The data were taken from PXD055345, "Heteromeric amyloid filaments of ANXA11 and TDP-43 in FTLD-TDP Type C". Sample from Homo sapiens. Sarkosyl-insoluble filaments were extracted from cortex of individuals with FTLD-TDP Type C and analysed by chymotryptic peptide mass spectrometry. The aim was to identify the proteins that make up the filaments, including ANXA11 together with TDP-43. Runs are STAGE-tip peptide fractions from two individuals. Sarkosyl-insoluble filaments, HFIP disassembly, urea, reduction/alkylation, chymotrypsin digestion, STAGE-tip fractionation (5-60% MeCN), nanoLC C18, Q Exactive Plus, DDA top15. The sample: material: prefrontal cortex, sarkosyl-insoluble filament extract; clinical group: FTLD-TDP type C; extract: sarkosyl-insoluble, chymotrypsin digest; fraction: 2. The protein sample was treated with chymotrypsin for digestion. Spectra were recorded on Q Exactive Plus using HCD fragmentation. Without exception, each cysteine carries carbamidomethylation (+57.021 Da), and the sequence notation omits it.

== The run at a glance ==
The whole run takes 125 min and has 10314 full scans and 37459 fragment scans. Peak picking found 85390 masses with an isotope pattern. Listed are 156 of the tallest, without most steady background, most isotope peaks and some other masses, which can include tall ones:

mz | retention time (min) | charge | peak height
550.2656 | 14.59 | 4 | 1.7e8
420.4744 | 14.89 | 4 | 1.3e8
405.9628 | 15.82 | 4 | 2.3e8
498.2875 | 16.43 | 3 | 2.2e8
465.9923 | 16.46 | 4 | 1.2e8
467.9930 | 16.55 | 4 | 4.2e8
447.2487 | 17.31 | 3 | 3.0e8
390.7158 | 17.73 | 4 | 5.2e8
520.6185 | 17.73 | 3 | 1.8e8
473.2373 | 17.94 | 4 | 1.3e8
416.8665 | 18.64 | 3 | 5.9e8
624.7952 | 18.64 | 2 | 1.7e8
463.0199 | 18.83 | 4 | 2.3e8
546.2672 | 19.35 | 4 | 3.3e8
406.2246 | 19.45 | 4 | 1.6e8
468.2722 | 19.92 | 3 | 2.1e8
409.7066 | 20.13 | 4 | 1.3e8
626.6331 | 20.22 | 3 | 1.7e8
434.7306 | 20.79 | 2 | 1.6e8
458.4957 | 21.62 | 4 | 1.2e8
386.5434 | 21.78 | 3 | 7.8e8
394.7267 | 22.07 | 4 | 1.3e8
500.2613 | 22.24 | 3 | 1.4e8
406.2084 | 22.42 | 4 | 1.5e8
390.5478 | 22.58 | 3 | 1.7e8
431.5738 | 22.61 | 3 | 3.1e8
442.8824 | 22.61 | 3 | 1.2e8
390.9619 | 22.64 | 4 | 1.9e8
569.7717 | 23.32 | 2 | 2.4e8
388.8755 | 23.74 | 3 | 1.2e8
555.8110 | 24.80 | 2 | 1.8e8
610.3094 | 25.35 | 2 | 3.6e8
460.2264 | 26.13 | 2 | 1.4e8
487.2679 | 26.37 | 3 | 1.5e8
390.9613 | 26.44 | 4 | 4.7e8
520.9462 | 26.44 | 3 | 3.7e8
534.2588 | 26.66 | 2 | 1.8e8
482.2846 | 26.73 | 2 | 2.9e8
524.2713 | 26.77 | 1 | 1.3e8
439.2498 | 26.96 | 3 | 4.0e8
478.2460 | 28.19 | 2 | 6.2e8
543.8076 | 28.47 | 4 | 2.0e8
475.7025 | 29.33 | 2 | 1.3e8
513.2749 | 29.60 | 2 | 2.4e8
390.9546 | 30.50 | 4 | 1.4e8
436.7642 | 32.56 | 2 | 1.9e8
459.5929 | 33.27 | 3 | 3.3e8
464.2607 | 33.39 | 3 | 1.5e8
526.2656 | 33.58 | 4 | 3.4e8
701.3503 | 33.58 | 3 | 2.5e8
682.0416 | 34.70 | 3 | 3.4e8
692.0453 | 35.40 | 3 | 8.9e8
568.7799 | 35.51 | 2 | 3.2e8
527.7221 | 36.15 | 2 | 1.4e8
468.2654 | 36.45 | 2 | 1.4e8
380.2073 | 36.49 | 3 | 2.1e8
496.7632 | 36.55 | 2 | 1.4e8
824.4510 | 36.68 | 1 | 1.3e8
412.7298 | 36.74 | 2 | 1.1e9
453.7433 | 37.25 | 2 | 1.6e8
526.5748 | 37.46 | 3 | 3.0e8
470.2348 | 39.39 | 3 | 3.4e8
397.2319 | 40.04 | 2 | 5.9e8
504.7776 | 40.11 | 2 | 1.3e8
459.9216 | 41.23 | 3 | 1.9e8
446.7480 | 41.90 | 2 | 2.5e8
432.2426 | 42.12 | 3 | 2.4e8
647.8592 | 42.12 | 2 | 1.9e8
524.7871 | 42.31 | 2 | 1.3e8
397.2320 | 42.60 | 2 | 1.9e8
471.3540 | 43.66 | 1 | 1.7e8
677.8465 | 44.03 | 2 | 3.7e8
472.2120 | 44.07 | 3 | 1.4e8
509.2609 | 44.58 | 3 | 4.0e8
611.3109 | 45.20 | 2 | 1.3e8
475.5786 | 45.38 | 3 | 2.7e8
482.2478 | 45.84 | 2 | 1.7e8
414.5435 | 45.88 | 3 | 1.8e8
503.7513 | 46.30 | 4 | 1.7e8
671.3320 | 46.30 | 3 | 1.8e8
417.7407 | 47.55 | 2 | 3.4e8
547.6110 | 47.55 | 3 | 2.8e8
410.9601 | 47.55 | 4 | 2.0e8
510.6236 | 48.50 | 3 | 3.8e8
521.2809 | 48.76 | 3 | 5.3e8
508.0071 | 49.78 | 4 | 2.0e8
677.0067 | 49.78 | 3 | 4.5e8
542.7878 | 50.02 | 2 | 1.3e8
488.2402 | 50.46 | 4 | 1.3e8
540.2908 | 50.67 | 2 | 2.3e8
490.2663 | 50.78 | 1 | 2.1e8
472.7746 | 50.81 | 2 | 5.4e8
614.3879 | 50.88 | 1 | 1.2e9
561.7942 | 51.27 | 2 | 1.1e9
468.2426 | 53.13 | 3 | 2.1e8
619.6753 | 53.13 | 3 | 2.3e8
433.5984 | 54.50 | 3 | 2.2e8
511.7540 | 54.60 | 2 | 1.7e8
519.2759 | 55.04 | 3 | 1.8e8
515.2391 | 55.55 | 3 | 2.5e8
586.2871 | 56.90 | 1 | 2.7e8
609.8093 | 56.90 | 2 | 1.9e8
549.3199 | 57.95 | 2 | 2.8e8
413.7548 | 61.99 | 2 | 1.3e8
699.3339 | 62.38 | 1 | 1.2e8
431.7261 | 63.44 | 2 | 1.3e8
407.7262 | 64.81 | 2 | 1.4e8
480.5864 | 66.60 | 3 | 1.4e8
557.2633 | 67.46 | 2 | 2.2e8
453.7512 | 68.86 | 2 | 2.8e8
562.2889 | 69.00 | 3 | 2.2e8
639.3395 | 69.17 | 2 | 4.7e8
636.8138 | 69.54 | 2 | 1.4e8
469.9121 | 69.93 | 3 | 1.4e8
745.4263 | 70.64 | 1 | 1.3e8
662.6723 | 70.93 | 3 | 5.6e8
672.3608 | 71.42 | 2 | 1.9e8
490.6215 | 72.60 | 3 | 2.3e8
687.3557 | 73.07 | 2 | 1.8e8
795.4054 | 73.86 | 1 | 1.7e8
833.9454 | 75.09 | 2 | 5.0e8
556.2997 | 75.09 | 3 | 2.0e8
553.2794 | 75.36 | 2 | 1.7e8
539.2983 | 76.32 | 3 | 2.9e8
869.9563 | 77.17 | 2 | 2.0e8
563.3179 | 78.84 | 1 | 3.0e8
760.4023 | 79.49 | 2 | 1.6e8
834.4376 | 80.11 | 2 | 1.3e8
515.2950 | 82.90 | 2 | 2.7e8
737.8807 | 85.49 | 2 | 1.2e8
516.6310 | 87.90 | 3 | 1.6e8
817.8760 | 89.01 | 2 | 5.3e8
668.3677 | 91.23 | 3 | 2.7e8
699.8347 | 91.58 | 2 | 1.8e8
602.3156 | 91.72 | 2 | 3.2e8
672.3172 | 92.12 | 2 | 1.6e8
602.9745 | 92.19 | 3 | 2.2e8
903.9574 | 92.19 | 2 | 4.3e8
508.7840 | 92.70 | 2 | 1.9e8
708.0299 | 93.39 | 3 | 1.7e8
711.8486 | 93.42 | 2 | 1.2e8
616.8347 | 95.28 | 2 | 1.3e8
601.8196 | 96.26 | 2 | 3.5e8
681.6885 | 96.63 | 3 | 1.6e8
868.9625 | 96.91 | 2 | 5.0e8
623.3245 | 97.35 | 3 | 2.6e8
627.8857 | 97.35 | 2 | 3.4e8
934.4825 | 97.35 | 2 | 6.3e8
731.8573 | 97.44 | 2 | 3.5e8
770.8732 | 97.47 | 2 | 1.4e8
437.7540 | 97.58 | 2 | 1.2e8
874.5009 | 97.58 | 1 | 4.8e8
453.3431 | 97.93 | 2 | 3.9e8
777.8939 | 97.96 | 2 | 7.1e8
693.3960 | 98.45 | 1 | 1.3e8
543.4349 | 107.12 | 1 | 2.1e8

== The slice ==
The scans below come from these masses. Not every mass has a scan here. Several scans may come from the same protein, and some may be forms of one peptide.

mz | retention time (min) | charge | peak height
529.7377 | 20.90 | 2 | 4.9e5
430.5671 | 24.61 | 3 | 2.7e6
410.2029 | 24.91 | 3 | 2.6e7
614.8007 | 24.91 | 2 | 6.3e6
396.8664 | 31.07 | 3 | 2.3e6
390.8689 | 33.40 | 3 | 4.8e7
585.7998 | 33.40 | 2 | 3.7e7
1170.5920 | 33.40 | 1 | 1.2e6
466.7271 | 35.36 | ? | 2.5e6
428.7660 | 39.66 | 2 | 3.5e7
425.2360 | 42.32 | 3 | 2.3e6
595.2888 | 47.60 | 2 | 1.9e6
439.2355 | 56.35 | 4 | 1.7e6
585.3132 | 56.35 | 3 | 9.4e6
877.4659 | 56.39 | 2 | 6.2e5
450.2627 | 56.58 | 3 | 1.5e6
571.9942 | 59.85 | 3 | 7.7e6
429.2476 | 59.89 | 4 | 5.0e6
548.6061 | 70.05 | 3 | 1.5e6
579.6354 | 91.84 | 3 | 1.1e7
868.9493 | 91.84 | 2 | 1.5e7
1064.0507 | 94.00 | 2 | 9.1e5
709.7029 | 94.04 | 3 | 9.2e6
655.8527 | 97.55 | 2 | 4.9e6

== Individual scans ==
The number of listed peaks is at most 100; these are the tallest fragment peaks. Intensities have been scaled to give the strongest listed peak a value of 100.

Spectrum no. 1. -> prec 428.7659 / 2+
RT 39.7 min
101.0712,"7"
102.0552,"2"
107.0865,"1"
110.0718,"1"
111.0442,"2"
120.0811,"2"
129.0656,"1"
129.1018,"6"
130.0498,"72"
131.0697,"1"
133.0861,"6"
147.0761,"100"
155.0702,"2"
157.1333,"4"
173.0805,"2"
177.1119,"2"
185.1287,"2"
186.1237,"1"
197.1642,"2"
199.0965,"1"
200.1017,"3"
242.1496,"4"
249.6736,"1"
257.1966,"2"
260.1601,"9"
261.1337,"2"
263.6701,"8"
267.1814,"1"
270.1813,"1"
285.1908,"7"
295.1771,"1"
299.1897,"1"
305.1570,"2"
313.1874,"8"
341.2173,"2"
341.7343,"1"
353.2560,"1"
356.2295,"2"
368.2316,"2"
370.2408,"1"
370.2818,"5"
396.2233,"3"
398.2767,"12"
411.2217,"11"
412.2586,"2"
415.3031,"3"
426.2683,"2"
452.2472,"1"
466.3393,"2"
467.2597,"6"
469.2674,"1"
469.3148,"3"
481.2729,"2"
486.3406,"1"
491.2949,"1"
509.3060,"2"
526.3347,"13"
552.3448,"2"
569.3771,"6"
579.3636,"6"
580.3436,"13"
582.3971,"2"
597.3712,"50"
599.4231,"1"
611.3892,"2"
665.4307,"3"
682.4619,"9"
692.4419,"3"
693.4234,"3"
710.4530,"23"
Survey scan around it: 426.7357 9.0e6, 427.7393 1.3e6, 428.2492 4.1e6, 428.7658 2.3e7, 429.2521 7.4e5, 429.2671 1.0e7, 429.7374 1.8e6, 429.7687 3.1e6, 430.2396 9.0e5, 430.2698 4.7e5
Ion assignments: 147.0761 (y1), 130.0498 (y1-17), 597.3712 (b6), 710.4530 (b7), 526.3347 (b5), 580.3436 (b6-17), 398.2767 (b4), 682.4619 (a7), 260.1601 (y2), 263.6701 (b5^2), 313.1874 (y3-18), 101.0712 (imm. Q), 285.1908 (b3), 569.3771 (a6), 579.3636 (b6-18), 370.2818 (a4), 242.1496 (y2-18), 157.1333 (internal AI-28), 693.4234 (b7-17), 692.4419 (b7-18), 200.1017 (internal QA), 509.3060 (b5-17), 185.1287 (internal AI), 426.2683 (internal IQAI), 257.1966 (a3), 341.2173 (internal VIQ), 270.1813 (internal GVI), 267.1814 (b3-18), 129.0656 (y1-18), 186.1237 (b2), 299.1897 (b6^2)
ID: KGVIQAIQ
ID confidence: more likely than not, 80%
Next best: KGLVQALQ [less likely, 20%]
Another sequence also explains some of the peaks.
Protein: Reticulon-4 (RTN4, Q9NQC3), if the peptide is right

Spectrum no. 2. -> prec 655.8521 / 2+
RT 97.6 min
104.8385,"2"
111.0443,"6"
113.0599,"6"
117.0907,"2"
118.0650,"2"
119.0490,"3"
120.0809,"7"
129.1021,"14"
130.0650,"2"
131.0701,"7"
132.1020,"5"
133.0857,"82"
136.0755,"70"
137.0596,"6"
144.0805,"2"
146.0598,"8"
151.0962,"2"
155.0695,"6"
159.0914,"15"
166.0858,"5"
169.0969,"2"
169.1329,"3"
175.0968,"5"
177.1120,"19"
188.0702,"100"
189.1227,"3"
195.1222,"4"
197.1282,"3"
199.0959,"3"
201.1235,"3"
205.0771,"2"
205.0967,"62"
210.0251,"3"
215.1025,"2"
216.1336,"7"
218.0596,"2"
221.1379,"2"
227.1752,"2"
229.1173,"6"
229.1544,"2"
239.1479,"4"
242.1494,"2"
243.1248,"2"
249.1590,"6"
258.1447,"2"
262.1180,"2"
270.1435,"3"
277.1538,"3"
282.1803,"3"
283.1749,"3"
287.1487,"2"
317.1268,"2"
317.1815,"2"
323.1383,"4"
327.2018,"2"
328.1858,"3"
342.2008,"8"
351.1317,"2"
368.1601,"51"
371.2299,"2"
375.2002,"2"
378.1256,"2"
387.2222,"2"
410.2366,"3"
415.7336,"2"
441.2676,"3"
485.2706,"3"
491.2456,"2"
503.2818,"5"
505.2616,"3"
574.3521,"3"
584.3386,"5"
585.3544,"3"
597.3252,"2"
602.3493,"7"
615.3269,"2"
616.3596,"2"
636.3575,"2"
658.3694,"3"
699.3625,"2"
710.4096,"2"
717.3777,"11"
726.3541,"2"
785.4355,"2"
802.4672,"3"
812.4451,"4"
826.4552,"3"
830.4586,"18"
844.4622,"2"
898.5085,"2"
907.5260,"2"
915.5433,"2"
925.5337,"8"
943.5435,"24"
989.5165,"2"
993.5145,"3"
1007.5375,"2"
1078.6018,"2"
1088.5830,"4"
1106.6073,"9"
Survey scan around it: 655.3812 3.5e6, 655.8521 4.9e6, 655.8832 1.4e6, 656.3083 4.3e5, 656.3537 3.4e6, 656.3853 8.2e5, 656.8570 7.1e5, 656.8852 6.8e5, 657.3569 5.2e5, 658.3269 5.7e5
Ion assignments: 136.0755 (imm. Y), 205.0967 (y1), 368.1601 (y2), 943.5435 (b9), 830.4586 (b8), 159.0914 (imm. W), 717.3777 (b7), 1106.6073 (b10), 342.2008 (internal DLL), 925.5337 (b9-18), 602.3493 (b6), 216.1336 (b2), 249.1590 (internal LY-28), 229.1173 (internal DL), 584.3386 (b6-18), 503.2818 (b5), 812.4451 (b8-18), 277.1538 (internal LY), 328.1858 (internal VDL), 441.2676 (internal VDLL), 201.1235 (internal DL-28), 485.2706 (b5-18), 802.4672 (a8), 505.2616 (internal DLLY), 574.3521 (a6), 915.5433 (a9), 387.2222 (internal TSVV), 415.7336 (b8^2), 317.1815 (b3), 227.1752 (internal LL), 699.3625 (b7-18), 215.1025 (internal VD)
ID: SKTSVVDLLYW
ID confidence: almost certain, 99%
Protein: Reticulon-4 (RTN4, Q9NQC3)

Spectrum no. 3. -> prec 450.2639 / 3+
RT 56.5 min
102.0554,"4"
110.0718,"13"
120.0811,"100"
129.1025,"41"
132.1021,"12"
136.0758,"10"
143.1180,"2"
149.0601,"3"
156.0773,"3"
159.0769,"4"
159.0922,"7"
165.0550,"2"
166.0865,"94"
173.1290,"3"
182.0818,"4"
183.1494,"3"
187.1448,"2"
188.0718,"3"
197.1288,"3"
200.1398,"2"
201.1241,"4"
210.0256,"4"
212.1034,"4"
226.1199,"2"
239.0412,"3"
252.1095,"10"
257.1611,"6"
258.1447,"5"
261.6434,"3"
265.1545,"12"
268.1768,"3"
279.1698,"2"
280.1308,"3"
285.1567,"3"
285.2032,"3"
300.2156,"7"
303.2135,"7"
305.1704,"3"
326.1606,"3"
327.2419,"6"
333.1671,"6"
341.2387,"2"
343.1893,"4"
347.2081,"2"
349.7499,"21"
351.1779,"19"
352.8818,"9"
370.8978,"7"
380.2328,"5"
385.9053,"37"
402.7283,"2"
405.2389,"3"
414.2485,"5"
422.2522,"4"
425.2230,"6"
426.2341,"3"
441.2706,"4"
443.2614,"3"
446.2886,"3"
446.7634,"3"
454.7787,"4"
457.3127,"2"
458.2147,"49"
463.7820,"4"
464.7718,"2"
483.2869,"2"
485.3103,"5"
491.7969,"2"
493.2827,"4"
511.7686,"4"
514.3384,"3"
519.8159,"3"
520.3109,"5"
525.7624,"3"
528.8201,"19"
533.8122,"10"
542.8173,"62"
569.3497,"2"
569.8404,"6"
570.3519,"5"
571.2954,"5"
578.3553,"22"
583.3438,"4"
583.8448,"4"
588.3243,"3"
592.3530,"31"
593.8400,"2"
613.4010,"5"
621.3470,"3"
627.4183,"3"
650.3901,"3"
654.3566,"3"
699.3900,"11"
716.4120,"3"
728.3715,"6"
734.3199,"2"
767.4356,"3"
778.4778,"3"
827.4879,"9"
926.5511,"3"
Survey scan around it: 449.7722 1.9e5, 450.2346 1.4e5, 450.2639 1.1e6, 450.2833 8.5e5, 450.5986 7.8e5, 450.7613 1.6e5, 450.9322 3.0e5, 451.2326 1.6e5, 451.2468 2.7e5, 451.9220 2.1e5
Ion assignments: 120.0811 (imm. F), 166.0865 (y1), 542.8173 (b9^2), 458.2147 (b3), 592.3530 (b10^2), 265.1545 (y2), 699.3900 (b5), 533.8122 (b9-18^2), 827.4879 (b6), 159.0922 (imm. W), 414.2485 (b6^2), 258.1447 (internal TGV), 571.2954 (b4), 485.3103 (internal DIKK), 159.0769 (internal TG), 583.8448 (b10-18^2 iso1), 583.3438 (b10-18^2), 343.1893 (b2), 493.2827 (b8^2), 326.1606 (b2-17), 778.4778 (y7), 446.2886 (y8^2), 650.3901 (y6), 405.2389 (b6-18^2), 464.7718 (b7^2)
ID: WRDIKKTGVVF
ID confidence: almost certain, 99%
Protein: Reticulon-4 (RTN4, Q9NQC3)

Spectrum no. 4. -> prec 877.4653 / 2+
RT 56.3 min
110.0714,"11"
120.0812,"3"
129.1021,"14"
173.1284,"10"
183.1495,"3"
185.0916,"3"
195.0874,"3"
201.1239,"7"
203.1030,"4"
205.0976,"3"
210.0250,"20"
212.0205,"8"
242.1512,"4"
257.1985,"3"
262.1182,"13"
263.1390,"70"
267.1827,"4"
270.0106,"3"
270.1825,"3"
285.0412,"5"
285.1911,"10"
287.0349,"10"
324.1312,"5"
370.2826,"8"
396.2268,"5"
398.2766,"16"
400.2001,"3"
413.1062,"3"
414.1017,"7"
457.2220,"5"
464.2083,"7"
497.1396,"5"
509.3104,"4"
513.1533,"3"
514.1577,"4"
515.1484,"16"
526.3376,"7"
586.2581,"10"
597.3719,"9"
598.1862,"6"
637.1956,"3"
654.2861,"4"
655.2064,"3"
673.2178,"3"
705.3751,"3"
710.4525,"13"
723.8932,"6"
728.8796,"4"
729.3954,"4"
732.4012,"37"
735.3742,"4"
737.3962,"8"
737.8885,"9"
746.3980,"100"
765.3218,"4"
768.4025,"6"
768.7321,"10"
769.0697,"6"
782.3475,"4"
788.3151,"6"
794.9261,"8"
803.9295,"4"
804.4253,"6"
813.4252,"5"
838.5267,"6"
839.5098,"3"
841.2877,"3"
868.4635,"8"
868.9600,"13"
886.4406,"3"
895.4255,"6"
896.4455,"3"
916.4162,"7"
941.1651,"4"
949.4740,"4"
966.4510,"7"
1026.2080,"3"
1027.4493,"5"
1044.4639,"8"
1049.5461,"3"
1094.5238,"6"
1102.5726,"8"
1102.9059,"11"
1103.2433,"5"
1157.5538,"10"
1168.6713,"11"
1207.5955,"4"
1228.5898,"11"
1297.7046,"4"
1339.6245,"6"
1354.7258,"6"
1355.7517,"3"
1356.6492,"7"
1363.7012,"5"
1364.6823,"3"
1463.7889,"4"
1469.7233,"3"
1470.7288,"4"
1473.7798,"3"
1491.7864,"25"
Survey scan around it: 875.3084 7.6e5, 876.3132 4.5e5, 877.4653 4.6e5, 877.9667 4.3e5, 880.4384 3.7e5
Ion assignments: 746.3980 (b14^2), 263.1390 (y2), 1491.7864 (b14), 398.2766 (b4), 868.9600 (prec-17^2), 710.4525 (b7), 1228.5898 (y11), 1168.6713 (b11), 110.0714 (imm. H), 285.1911 (b3), 586.2581 (y5), 1157.5538 (y10), 597.3719 (b6), 737.8885 (b14-17^2), 1044.4639 (y9), 370.2826 (a4), 737.3962 (b14-18^2), 868.4635 (prec-18^2), 794.9261 (b15^2), 916.4162 (y8), 1356.6492 (y12), 526.3376 (b5), 788.3151 (y7), 804.4253 (y15-18^2), 838.5267 (b8), 1339.6245 (y12-17), 1354.7258 (b13), 813.4252 (y15^2), 457.2220 (y4), 1027.4493 (y9-17), 324.1312 (internal EGH), 242.1512 (internal IQ), 1297.7046 (b12), 735.3742 (y13^2), 1463.7889 (a14), 1470.7288 (y13 iso1), 267.1827 (b3-18), 509.3104 (b5-17), 270.1825 (internal GVI), 1469.7233 (y13), 400.2001 (y3), 257.1985 (a3), 120.0812 (imm. F), 195.0874 (internal GH), 1473.7798 (b14-18)
ID: KGVIQAIQKSDEGHPF
ID confidence: almost certain, 99%
Protein: Reticulon-4 (RTN4, Q9NQC3)

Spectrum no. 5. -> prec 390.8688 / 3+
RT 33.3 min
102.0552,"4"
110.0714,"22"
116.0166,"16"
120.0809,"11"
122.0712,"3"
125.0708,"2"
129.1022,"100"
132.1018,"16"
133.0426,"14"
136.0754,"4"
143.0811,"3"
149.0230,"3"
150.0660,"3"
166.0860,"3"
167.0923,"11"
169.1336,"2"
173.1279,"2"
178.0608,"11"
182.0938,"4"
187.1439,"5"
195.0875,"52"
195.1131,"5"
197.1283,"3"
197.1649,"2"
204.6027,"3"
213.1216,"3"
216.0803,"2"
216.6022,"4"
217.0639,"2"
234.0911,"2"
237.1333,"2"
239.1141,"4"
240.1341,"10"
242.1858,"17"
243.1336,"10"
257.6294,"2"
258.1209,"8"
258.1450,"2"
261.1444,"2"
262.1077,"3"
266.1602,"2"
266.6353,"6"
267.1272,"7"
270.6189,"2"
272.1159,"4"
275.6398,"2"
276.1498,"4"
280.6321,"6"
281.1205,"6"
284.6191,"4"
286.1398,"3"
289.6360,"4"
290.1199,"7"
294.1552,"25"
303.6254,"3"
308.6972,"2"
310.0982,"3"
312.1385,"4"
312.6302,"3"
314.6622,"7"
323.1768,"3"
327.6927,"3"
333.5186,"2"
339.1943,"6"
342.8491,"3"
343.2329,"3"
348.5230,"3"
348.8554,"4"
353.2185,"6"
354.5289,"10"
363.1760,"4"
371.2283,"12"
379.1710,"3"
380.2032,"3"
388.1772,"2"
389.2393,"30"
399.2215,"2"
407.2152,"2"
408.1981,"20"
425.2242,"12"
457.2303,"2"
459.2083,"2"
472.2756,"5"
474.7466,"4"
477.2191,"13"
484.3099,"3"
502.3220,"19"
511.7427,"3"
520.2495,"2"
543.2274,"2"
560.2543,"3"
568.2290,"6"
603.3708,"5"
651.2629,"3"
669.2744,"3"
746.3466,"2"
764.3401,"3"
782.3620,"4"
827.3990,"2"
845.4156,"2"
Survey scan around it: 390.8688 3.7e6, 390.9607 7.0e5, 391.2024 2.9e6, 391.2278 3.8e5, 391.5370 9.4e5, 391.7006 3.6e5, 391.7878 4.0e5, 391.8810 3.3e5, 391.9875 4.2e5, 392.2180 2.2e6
Ion assignments: 195.0875 (b2), 389.2393 (y3), 294.1552 (b3), 110.0714 (imm. H), 408.1981 (b4), 502.3220 (y4), 132.1018 (y1), 133.0426 (imm. C(cam)), 371.2283 (y3-18), 167.0923 (a2), 243.1336 (y2-18), 568.2290 (b5), 603.3708 (y5), 472.2756 (internal TIKE), 782.3620 (b7), 102.0552 (imm. E), 284.6191 (b5^2), 380.2032 (a4), 484.3099 (y4-18), 204.6027 (b4^2), 651.2629 (b6-18), 343.2329 (internal TIK), 511.7427 (b9-17^2), 669.2744 (b6), 266.1602 (a3), 520.2495 (b9^2), 261.1444 (y2)
ID: GHVNCTIKEL
ID confidence: almost certain, 99%
Protein: Reticulon-4 (RTN4, Q9NQC3)

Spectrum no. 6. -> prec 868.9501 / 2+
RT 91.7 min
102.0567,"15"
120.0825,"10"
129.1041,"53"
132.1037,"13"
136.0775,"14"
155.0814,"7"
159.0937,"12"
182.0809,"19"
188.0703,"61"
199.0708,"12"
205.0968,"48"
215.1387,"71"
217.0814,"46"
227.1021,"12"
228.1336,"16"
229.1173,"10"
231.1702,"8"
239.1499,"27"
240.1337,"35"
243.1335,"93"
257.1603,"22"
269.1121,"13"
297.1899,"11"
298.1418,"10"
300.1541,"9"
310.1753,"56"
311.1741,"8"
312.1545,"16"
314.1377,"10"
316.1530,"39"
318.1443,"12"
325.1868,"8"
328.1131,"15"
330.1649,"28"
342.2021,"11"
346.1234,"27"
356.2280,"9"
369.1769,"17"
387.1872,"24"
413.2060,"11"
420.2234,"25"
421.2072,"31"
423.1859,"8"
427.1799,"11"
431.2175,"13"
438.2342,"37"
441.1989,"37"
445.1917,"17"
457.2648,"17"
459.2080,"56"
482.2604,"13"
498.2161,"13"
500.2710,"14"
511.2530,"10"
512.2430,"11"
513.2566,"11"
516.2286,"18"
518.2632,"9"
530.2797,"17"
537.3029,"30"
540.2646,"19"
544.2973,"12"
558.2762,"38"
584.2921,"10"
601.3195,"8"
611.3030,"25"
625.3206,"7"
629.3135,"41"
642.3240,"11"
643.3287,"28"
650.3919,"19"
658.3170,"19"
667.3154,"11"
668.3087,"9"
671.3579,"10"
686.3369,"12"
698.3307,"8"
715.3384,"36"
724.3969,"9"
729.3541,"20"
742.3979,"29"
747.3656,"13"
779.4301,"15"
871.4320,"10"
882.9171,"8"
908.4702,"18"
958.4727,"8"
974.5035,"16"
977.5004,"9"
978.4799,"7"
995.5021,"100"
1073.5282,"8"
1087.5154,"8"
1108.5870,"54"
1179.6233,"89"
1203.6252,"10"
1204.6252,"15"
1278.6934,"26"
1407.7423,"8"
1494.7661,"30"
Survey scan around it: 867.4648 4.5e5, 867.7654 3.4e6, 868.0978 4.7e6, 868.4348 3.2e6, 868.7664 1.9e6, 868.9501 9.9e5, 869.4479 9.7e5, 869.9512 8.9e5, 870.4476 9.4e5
Ion assignments: 995.5021 (y8), 243.1335 (b2), 1179.6233 (y10), 215.1387 (a2), 459.2080 (b4), 310.1753 (y2), 1108.5870 (y9), 217.0814 (internal ES), 629.3135 (b6), 558.2762 (b5), 438.2342 (y3), 441.1989 (b4-18), 421.2072 (y3-17), 537.3029 (y4), 1494.7661 (y13), 742.3979 (b7), 330.1649 (b3), 346.1234 (internal ESE), 1278.6934 (y11), 420.2234 (y3-18), 611.3030 (b6-18), 387.1872 (internal SEVA), 257.1603 (internal QK), 540.2646 (b5-18), 650.3919 (y5), 182.0809 (y1), 908.4702 (y7), 445.1917 (internal ESEV), 530.2797 (a5), 228.1336 (internal VQ), 312.1545 (b3-18), 779.4301 (y6), 328.1131 (internal ESE-18), 136.0775 (imm. Y), 199.0708 (internal ES-18), 342.2021 (internal ELV), 229.1173 (internal EV), 356.2280 (internal VQK), 977.5004 (y8-18), 300.1541 (internal EVA), 958.4727 (b9), 1407.7423 (y12), 601.3195 (a6), 1087.5154 (b10), 978.4799 (y8-17)
ID: LESEVAISEELVQKY
ID confidence: almost certain, 99%
Protein: Reticulon-4 (RTN4, Q9NQC3)

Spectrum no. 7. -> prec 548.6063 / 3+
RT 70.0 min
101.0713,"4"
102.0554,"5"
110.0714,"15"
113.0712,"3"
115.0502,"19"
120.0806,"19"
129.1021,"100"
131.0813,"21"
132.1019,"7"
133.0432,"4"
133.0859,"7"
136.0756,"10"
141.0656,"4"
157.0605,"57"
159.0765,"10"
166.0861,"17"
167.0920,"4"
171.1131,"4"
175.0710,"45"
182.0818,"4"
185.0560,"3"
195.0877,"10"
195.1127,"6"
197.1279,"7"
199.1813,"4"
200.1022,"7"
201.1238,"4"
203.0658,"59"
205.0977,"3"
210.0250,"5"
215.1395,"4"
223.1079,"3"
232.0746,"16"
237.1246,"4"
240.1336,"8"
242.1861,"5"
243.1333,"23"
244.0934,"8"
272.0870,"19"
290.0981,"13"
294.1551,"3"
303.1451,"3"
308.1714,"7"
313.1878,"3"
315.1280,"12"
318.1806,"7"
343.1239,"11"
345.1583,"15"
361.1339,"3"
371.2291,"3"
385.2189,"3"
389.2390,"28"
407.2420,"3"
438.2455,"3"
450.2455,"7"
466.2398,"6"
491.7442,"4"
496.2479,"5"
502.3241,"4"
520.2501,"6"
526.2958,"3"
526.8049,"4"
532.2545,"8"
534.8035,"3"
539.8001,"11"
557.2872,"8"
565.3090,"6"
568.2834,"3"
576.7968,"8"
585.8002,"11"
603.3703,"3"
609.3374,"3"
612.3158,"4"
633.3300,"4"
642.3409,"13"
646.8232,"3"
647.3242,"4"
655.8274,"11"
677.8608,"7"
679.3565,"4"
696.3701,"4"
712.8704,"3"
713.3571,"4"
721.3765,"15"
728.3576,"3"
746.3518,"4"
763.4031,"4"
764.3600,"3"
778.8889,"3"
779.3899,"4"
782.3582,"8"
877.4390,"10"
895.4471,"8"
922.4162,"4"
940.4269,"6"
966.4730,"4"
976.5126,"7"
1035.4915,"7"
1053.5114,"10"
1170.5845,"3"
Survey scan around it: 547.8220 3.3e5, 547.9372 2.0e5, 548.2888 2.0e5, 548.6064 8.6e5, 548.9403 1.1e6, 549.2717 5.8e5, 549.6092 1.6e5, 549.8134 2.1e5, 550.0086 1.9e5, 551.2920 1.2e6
Relative to scan 5, the neutral mass is about 473.21 Da heavier. Shared peaks include that scan's y1, y3, y4 and y5.
Ion assignments: 203.0658 (b2), 175.0710 (a2), 389.2390 (y3), 243.1333 (y2-18), 272.0870 (b3-18), 721.3765 (y13^2), 110.0714 (imm. H), 642.3409 (y11^2), 290.0981 (b3), 585.8002 (y10^2), 343.1239 (b4-18), 877.4390 (y7), 557.2872 (y9^2), 576.7968 (y10-18^2), 677.8608 (y12^2), 976.5126 (y8), 132.1019 (y1), 308.1714 (internal LGH), 102.0554 (imm. E), 133.0432 (imm. C(cam)), 779.3899 (y14^2 iso1), 763.4031 (y6), 633.3300 (y11-18^2), 502.3241 (y4), 371.2291 (y3-18), 603.3703 (y5), 294.1551 (internal GHV), 185.0560 (b2-18), 778.8889 (y14^2), 407.2420 (internal LGHV), 1170.5845 (y10), 361.1339 (b4)
ID: SN(deam)SALGHVNCTIKEL
ID confidence: almost certain, 99%
Protein: Reticulon-4 (RTN4, Q9NQC3)

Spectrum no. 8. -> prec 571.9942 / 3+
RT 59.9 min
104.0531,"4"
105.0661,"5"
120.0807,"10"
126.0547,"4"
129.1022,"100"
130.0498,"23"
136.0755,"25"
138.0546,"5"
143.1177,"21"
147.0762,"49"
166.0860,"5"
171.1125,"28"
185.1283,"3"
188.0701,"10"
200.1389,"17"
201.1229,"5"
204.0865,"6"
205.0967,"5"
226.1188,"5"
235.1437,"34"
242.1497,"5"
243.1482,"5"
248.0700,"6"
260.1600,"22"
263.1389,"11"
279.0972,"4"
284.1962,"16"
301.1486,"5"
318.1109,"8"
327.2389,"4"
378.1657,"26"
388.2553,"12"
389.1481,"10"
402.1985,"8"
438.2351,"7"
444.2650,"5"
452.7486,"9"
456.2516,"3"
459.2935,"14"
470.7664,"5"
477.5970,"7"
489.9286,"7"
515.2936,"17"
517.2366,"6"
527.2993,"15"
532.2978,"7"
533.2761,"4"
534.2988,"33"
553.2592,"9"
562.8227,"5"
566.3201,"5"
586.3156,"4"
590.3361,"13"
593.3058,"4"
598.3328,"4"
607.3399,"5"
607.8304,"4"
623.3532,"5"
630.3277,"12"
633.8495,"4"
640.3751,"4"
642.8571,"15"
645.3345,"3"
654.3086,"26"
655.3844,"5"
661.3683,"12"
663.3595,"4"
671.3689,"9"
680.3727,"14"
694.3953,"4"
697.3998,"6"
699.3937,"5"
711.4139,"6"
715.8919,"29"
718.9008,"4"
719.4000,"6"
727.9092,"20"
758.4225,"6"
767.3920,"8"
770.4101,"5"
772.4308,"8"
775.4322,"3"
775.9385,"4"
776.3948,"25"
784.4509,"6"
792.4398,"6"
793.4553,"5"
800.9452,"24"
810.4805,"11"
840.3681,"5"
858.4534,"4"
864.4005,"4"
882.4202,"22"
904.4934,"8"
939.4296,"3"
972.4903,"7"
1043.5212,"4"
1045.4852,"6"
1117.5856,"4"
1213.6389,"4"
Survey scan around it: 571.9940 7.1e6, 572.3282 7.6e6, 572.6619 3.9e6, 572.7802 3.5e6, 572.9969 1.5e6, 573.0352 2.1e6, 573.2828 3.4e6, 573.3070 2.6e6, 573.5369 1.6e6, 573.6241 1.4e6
Ion assignments: 147.0762 (y1), 534.2988 (y15^3), 715.8919 (y13^2), 171.1125 (b2), 776.3948 (y7), 800.9452 (y15^2), 130.0498 (y1-17), 260.1600 (y2), 143.1177 (a2), 727.9092 (b14^2), 515.2936 (y14^3), 200.1389 (internal AK), 284.1962 (b3), 680.3727 (y12^2), 459.2935 (y4), 590.3361 (y5), 661.3683 (y6), 388.2553 (y3), 810.4805 (b8), 389.1481 (internal DAMA), 671.3689 (y12-18^2), 452.7486 (y8^2), 772.4308 (y14^2), 904.4934 (y8), 318.1109 (internal DAM), 477.5970 (y13^3), 711.4139 (b7), 719.4000 (b14-17^2), 784.4509 (b15^2), 793.4553 (b8-17), 623.3532 (y11^2), 242.1497 (y2-18), 444.2650 (internal MAKI), 566.3201 (prec-17^3), 562.8227 (b11^2), 718.9008 (b14-18^2), 775.9385 (b15-17^2), 104.0531 (imm. M), 185.1283 (internal LA)
ID: LGLANKNVKDAMAKIQ
ID confidence: almost certain, 99%
Protein: Reticulon-4 (RTN4, Q9NQC3)

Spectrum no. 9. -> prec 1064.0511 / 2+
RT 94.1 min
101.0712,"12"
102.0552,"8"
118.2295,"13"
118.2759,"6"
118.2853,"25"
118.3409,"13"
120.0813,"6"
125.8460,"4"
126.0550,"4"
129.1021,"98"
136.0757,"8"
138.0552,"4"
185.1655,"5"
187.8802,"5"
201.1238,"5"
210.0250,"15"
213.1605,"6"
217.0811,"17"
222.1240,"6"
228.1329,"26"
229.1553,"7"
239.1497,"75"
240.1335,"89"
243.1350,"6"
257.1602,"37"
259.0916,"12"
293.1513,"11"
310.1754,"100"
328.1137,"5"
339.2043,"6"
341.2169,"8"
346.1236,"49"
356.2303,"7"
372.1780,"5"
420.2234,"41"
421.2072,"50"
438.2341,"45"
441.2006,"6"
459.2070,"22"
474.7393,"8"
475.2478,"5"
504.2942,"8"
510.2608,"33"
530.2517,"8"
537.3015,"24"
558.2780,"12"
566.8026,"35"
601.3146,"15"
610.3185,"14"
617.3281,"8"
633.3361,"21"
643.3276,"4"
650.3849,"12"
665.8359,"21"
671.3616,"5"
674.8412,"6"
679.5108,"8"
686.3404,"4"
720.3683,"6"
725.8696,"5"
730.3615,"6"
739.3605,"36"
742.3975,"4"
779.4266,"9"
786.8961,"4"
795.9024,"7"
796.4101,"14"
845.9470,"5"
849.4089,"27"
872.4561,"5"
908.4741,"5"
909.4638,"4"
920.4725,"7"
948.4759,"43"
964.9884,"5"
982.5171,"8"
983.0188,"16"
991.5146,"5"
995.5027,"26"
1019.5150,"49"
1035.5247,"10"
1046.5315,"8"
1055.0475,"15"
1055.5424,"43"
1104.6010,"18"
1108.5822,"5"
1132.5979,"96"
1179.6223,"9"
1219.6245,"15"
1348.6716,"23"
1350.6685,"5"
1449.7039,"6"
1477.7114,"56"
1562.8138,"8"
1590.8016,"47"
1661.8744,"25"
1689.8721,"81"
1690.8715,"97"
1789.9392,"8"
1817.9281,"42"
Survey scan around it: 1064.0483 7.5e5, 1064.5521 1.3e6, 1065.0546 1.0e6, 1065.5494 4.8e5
Compared with scan 6, the neutral mass is about 390.20 Da heavier. Shared peaks include scan 6's y3, y4, y5, y6, y7, y8, y9 and y10. Moved by the same mass: scan 6's b2 to 633.3361 (b5 here), b3 to 720.3683 (b6 here), b4 to 849.4089 (b7 here), b5 to 948.4759 (b8 here), b6 to 1019.5150 (b9 here).
Ion assignments: 310.1754 (y2), 1690.8715 (b15 iso1), 1132.5979 (b10), 1689.8721 (b15), 1477.7114 (b13), 421.2072 (y3-17), 346.1236 (internal ESE), 1019.5150 (b9), 1590.8016 (b14), 438.2341 (y3), 948.4759 (b8), 1055.5424 (prec-17^2), 1817.9281 (b16), 420.2234 (y3-18), 257.1602 (internal QK), 739.3605 (b13^2), 566.8026 (b10^2), 510.2608 (b9^2), 849.4089 (b7), 228.1329 (internal VQ), 995.5027 (y8), 1661.8744 (a15), 537.3015 (y4), 1348.6716 (b12), 459.2070 (internal LESE), 633.3361 (b5), 665.8359 (b12-18^2), 1104.6010 (a10), 217.0811 (internal ES), 601.3146 (b11-18^2), 1219.6245 (b11), 1055.0475 (prec-18^2), 610.3185 (b11^2), 796.4101 (b14^2 iso1), 650.3849 (y5), 101.0712 (imm. Q), 259.0916 (internal EE), 293.1513 (y2-17), 779.4266 (y6), 1179.6223 (y10), 102.0552 (imm. E), 1789.9392 (a16), 136.0757 (imm. Y), 504.2942 (b4), 341.2169 (internal LVQ), 795.9024 (b14^2), 356.2303 (internal VQK), 213.1605 (internal LV), 730.3615 (b13-18^2), 720.3683 (b6), 243.1350 (internal LE), 674.8412 (b12^2), 991.5146 (a9), 372.1780 (internal EEL), 201.1238 (internal IS), 908.4741 (y7), 185.1655 (internal LV-28), 328.1137 (internal ESE-18), 1108.5822 (y9), 786.8961 (b14-18^2), 909.4638 (b16^2)
ID: RAYLESEVAISEELVQKY
ID confidence: almost certain, 99%
Protein: Reticulon-4 (RTN4, Q9NQC3)

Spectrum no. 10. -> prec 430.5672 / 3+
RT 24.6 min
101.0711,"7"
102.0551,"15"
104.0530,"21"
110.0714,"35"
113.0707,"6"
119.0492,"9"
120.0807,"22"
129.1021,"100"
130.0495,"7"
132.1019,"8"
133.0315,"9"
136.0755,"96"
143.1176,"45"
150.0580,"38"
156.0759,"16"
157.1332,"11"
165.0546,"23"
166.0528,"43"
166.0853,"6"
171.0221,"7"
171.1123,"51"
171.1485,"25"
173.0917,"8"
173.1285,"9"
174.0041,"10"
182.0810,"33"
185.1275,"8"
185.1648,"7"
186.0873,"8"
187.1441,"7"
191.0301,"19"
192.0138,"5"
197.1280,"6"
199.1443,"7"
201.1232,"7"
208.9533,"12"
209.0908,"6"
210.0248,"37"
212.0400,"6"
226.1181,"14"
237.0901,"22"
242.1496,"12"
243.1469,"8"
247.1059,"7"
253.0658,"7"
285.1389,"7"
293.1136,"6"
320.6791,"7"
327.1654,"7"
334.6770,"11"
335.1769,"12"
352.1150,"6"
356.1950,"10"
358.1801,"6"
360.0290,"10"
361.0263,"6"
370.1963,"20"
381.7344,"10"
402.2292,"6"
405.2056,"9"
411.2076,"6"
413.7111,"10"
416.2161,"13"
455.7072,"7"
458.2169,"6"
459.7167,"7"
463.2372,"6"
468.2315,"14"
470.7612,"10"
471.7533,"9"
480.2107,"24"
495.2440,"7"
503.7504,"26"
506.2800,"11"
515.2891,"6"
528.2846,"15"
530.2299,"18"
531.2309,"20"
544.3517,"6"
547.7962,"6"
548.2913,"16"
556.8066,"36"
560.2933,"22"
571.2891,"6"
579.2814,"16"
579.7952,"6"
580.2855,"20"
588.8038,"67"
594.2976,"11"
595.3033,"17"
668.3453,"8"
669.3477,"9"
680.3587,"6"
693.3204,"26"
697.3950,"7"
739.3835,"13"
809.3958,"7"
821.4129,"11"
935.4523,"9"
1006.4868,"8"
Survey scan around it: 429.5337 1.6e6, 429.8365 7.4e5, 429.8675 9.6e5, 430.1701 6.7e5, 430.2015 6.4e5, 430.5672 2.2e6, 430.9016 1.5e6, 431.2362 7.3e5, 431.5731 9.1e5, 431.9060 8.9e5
Compared with scan 8, the neutral mass is about 424.28 Da lighter. Recurring here: that scan's b2. Moved by the same mass, divided by the ion's charge: scan 8's y5 to 166.0528 (y1 here), y6 to 237.0901 (y2 here), y7 to 352.1150 (y3 here), y8 to 480.2107 (y4 here), y11^2 to 411.2076 (y7^2 here).
Ion assignments: 588.8038 (y11^2), 171.1123 (b2), 143.1176 (a2), 166.0528 (y1), 556.8066 (y11-64^2), 503.7504 (y9^2), 693.3204 (y6), 480.2107 (y4), 560.2933 (y10^2), 237.0901 (y2), 104.0530 (imm. M), 580.2855 (y11-17^2), 579.2814 (y5), 102.0551 (y1-64), 468.2315 (y8^2), 242.1496 (internal GLA), 821.4129 (y7), 471.7533 (y9-64^2), 935.4523 (y8), 173.0917 (y2-64), 1006.4868 (y9), 459.7167 (y8-17^2), 495.2440 (y9-17^2), 411.2076 (y7^2), 352.1150 (y3), 579.7952 (y11-18^2)
ID: LGLANKNVKDAM(ox)
ID confidence: almost certain, 99%
Protein: Reticulon-4 (RTN4, Q9NQC3)

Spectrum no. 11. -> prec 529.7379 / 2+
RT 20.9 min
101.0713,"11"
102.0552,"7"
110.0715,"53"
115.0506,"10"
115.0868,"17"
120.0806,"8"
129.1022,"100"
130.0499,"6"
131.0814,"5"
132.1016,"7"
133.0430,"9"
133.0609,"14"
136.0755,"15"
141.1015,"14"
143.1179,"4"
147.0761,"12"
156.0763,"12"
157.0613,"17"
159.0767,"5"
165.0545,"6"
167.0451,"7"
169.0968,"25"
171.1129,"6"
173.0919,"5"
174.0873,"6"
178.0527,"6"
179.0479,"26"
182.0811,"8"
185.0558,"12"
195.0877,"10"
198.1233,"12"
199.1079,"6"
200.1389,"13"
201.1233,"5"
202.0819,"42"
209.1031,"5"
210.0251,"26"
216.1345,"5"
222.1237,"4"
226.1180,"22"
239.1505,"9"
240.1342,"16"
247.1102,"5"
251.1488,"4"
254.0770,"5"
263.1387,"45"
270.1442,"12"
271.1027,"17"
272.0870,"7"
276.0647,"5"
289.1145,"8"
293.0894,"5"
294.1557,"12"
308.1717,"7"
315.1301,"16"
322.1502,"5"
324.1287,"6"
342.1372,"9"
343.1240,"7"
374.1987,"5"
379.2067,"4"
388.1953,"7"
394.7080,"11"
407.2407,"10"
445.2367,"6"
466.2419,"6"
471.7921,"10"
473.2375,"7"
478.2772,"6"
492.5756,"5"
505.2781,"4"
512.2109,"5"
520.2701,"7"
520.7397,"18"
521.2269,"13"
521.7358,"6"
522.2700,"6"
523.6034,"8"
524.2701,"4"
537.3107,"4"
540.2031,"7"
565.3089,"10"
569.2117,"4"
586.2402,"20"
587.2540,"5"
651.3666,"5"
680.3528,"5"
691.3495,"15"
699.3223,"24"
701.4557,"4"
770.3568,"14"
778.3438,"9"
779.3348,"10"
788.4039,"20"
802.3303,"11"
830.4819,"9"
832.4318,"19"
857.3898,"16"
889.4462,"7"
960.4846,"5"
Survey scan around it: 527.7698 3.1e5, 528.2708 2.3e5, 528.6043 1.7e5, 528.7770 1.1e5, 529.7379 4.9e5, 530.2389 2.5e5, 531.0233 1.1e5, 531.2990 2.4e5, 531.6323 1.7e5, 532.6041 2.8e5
Ion assignments: 110.0715 (imm. H), 202.0819 (b2), 179.0479 (y1), 699.3223 (y6), 586.2402 (y5), 520.7397 (prec-18^2), 271.1027 (b3-18), 857.3898 (y8), 770.3568 (y7), 521.2269 (prec-17^2), 185.0558 (b2-17), 294.1557 (internal GHV), 407.2407 (internal LGHV), 133.0430 (imm. C(cam)), 342.1372 (b4-18), 289.1145 (b3), 343.1240 (b4-17), 308.1717 (internal LGH), 272.0870 (b3-17), 473.2375 (b5), 445.2367 (a5), 174.0873 (a2), 293.0894 (y2), 276.0647 (y2-17), 569.2117 (y5-17), 379.2067 (internal ALGH)
ID: SNSALGHVNC
ID confidence: almost certain, 99%
Protein: Reticulon-4 (RTN4, Q9NQC3)

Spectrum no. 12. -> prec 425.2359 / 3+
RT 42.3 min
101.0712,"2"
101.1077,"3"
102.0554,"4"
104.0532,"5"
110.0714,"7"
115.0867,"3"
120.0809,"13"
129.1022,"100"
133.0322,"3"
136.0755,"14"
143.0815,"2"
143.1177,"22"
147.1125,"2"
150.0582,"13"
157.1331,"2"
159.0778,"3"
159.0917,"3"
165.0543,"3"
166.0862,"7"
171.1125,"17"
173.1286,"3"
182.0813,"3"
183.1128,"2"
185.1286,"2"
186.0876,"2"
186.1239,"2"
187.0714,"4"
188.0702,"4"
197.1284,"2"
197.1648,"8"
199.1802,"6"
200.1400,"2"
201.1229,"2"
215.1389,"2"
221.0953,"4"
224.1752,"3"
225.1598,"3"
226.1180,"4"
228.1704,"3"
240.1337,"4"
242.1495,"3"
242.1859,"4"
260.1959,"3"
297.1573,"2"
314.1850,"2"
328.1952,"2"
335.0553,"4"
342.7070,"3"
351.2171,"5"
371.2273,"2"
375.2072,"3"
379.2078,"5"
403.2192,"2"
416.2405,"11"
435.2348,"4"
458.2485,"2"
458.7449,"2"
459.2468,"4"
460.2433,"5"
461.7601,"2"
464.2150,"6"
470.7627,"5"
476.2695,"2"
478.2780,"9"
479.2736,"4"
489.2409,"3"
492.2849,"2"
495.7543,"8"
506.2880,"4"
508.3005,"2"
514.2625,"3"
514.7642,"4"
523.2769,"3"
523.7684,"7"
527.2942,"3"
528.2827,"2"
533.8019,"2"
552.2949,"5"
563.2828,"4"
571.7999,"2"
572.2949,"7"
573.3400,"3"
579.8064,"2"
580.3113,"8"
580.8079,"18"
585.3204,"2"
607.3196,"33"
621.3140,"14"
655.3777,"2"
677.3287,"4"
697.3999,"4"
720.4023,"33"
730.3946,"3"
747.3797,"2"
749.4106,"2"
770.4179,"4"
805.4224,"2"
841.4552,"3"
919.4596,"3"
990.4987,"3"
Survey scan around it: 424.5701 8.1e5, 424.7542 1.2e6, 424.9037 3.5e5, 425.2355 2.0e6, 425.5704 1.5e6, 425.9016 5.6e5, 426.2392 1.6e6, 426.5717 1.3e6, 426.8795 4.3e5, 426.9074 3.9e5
Relative to scan 10, this peptide measures about 15.99 Da lighter. Recurring here: scan 10's b2. Shifted by that mass: scan 10's y1 to 150.0582, y2 to 221.0953, y4 to 464.2150, y5 to 563.2828, y6 to 677.3287.
Ion assignments: 143.1177 (a2), 580.8079 (y11^2), 171.1125 (b2), 150.0582 (y1), 495.7543 (y9^2), 572.2949 (y11-17^2), 464.2150 (y4), 460.2433 (y8^2), 104.0532 (imm. M), 552.2949 (y10^2), 677.3287 (y6), 221.0953 (y2), 563.2828 (y5), 990.4987 (y9), 242.1495 (internal GLA), 101.1077 (imm. K), 919.4596 (y8), 571.7999 (y11-18^2), 805.4224 (y7), 403.2192 (y7^2)
ID: LGLANKNVKDAM
ID confidence: almost certain, 99%
Protein: Reticulon-4 (RTN4, Q9NQC3)

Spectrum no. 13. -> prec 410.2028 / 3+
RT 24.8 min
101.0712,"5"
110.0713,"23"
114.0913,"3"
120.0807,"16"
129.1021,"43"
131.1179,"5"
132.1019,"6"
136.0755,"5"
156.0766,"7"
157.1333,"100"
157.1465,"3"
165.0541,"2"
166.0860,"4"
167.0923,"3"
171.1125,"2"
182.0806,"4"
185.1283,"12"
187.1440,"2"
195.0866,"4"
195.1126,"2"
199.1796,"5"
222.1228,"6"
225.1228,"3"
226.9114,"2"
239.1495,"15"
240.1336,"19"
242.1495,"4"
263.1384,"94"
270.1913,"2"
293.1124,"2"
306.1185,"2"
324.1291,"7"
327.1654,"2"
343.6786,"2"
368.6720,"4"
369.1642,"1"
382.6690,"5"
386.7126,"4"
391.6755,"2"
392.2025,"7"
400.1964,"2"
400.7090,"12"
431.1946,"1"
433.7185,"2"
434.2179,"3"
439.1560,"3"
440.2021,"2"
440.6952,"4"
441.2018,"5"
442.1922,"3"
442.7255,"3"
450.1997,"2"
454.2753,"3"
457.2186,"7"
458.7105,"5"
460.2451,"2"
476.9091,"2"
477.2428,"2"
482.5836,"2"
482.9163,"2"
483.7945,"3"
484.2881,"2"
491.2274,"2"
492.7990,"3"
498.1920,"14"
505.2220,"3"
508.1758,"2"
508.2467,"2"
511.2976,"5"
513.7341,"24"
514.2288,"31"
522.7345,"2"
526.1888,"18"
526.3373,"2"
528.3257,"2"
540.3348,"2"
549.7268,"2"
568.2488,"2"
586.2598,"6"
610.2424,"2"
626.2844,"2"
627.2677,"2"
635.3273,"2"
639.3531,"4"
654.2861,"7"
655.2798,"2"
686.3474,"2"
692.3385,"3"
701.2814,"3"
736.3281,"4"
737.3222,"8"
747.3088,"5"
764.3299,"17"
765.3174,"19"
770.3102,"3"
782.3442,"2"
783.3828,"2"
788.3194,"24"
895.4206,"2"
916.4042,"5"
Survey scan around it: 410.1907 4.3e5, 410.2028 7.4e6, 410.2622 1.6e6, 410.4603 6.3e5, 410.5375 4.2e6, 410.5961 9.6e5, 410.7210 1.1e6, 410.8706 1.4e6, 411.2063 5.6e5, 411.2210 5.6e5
Relative to scan 4, this peptide measures about 525.33 Da lighter. Shared peaks include scan 4's y2, y3, y4, y5 and y7. Moved by the same mass: scan 4's b7 to 185.1283 (b2 here).
Ion assignments: 157.1333 (a2), 263.1384 (y2), 514.2288 (y9-17^2), 788.3194 (y7), 513.7341 (y9-18^2), 110.0713 (imm. H), 120.0807 (imm. F), 185.1283 (b2), 457.2186 (y4), 324.1291 (internal EGH), 586.2598 (y5), 458.7105 (y8^2), 101.0712 (imm. Q), 166.0860 (y1), 242.1495 (internal IQ), 195.0866 (internal GH), 439.1560 (internal DEGH), 701.2814 (y6), 167.0923 (internal GH-28), 770.3102 (y7-18), 522.7345 (y9^2), 306.1185 (internal EGH-18), 568.2488 (y5-18), 450.1997 (y8-17^2), 400.1964 (y3)
ID: AIQKSDEGHPF
ID confidence: almost certain, 99%
Protein: Reticulon-4 (RTN4, Q9NQC3)

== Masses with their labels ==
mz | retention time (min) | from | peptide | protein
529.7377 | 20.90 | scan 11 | SNSALGHVNC | RTN4
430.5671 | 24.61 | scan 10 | LGLANKNVKDAM(ox) | RTN4
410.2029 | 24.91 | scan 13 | AIQKSDEGHPF | RTN4
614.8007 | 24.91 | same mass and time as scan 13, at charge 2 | AIQKSDEGHPF | RTN4
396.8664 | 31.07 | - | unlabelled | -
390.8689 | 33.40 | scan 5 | GHVNCTIKEL | RTN4
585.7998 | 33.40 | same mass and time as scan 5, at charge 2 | GHVNCTIKEL | RTN4
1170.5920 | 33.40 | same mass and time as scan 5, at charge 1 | GHVNCTIKEL | RTN4
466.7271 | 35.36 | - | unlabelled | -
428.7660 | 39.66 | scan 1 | KGVIQAIQ (uncertain) | RTN4, if the peptide is right
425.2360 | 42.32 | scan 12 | LGLANKNVKDAM | RTN4
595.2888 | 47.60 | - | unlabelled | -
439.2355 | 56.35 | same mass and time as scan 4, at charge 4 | KGVIQAIQKSDEGHPF | RTN4
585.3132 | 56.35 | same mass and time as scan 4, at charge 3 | KGVIQAIQKSDEGHPF | RTN4
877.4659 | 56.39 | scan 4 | KGVIQAIQKSDEGHPF | RTN4
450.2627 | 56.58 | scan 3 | WRDIKKTGVVF | RTN4
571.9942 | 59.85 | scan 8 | LGLANKNVKDAMAKIQ | RTN4
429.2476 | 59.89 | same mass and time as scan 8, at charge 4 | LGLANKNVKDAMAKIQ | RTN4
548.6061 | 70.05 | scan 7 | SN(deam)SALGHVNCTIKEL | RTN4
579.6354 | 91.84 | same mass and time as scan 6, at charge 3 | LESEVAISEELVQKY | RTN4
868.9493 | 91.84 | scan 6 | LESEVAISEELVQKY | RTN4
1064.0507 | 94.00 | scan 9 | RAYLESEVAISEELVQKY | RTN4
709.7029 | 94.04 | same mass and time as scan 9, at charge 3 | RAYLESEVAISEELVQKY | RTN4
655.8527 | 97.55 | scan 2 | SKTSVVDLLYW | RTN4

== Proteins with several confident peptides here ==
- Scans 2, 3, 4, 5, 6, 7, 8, 9, 10, 11, 12 and 13: 11 peptides of Reticulon-4 (RTN4, Q9NQC3). These scans cover residues 1001-1021, 1058-1106 and 1166-1181 of its 1192 residues. Scan 1 may belong here too.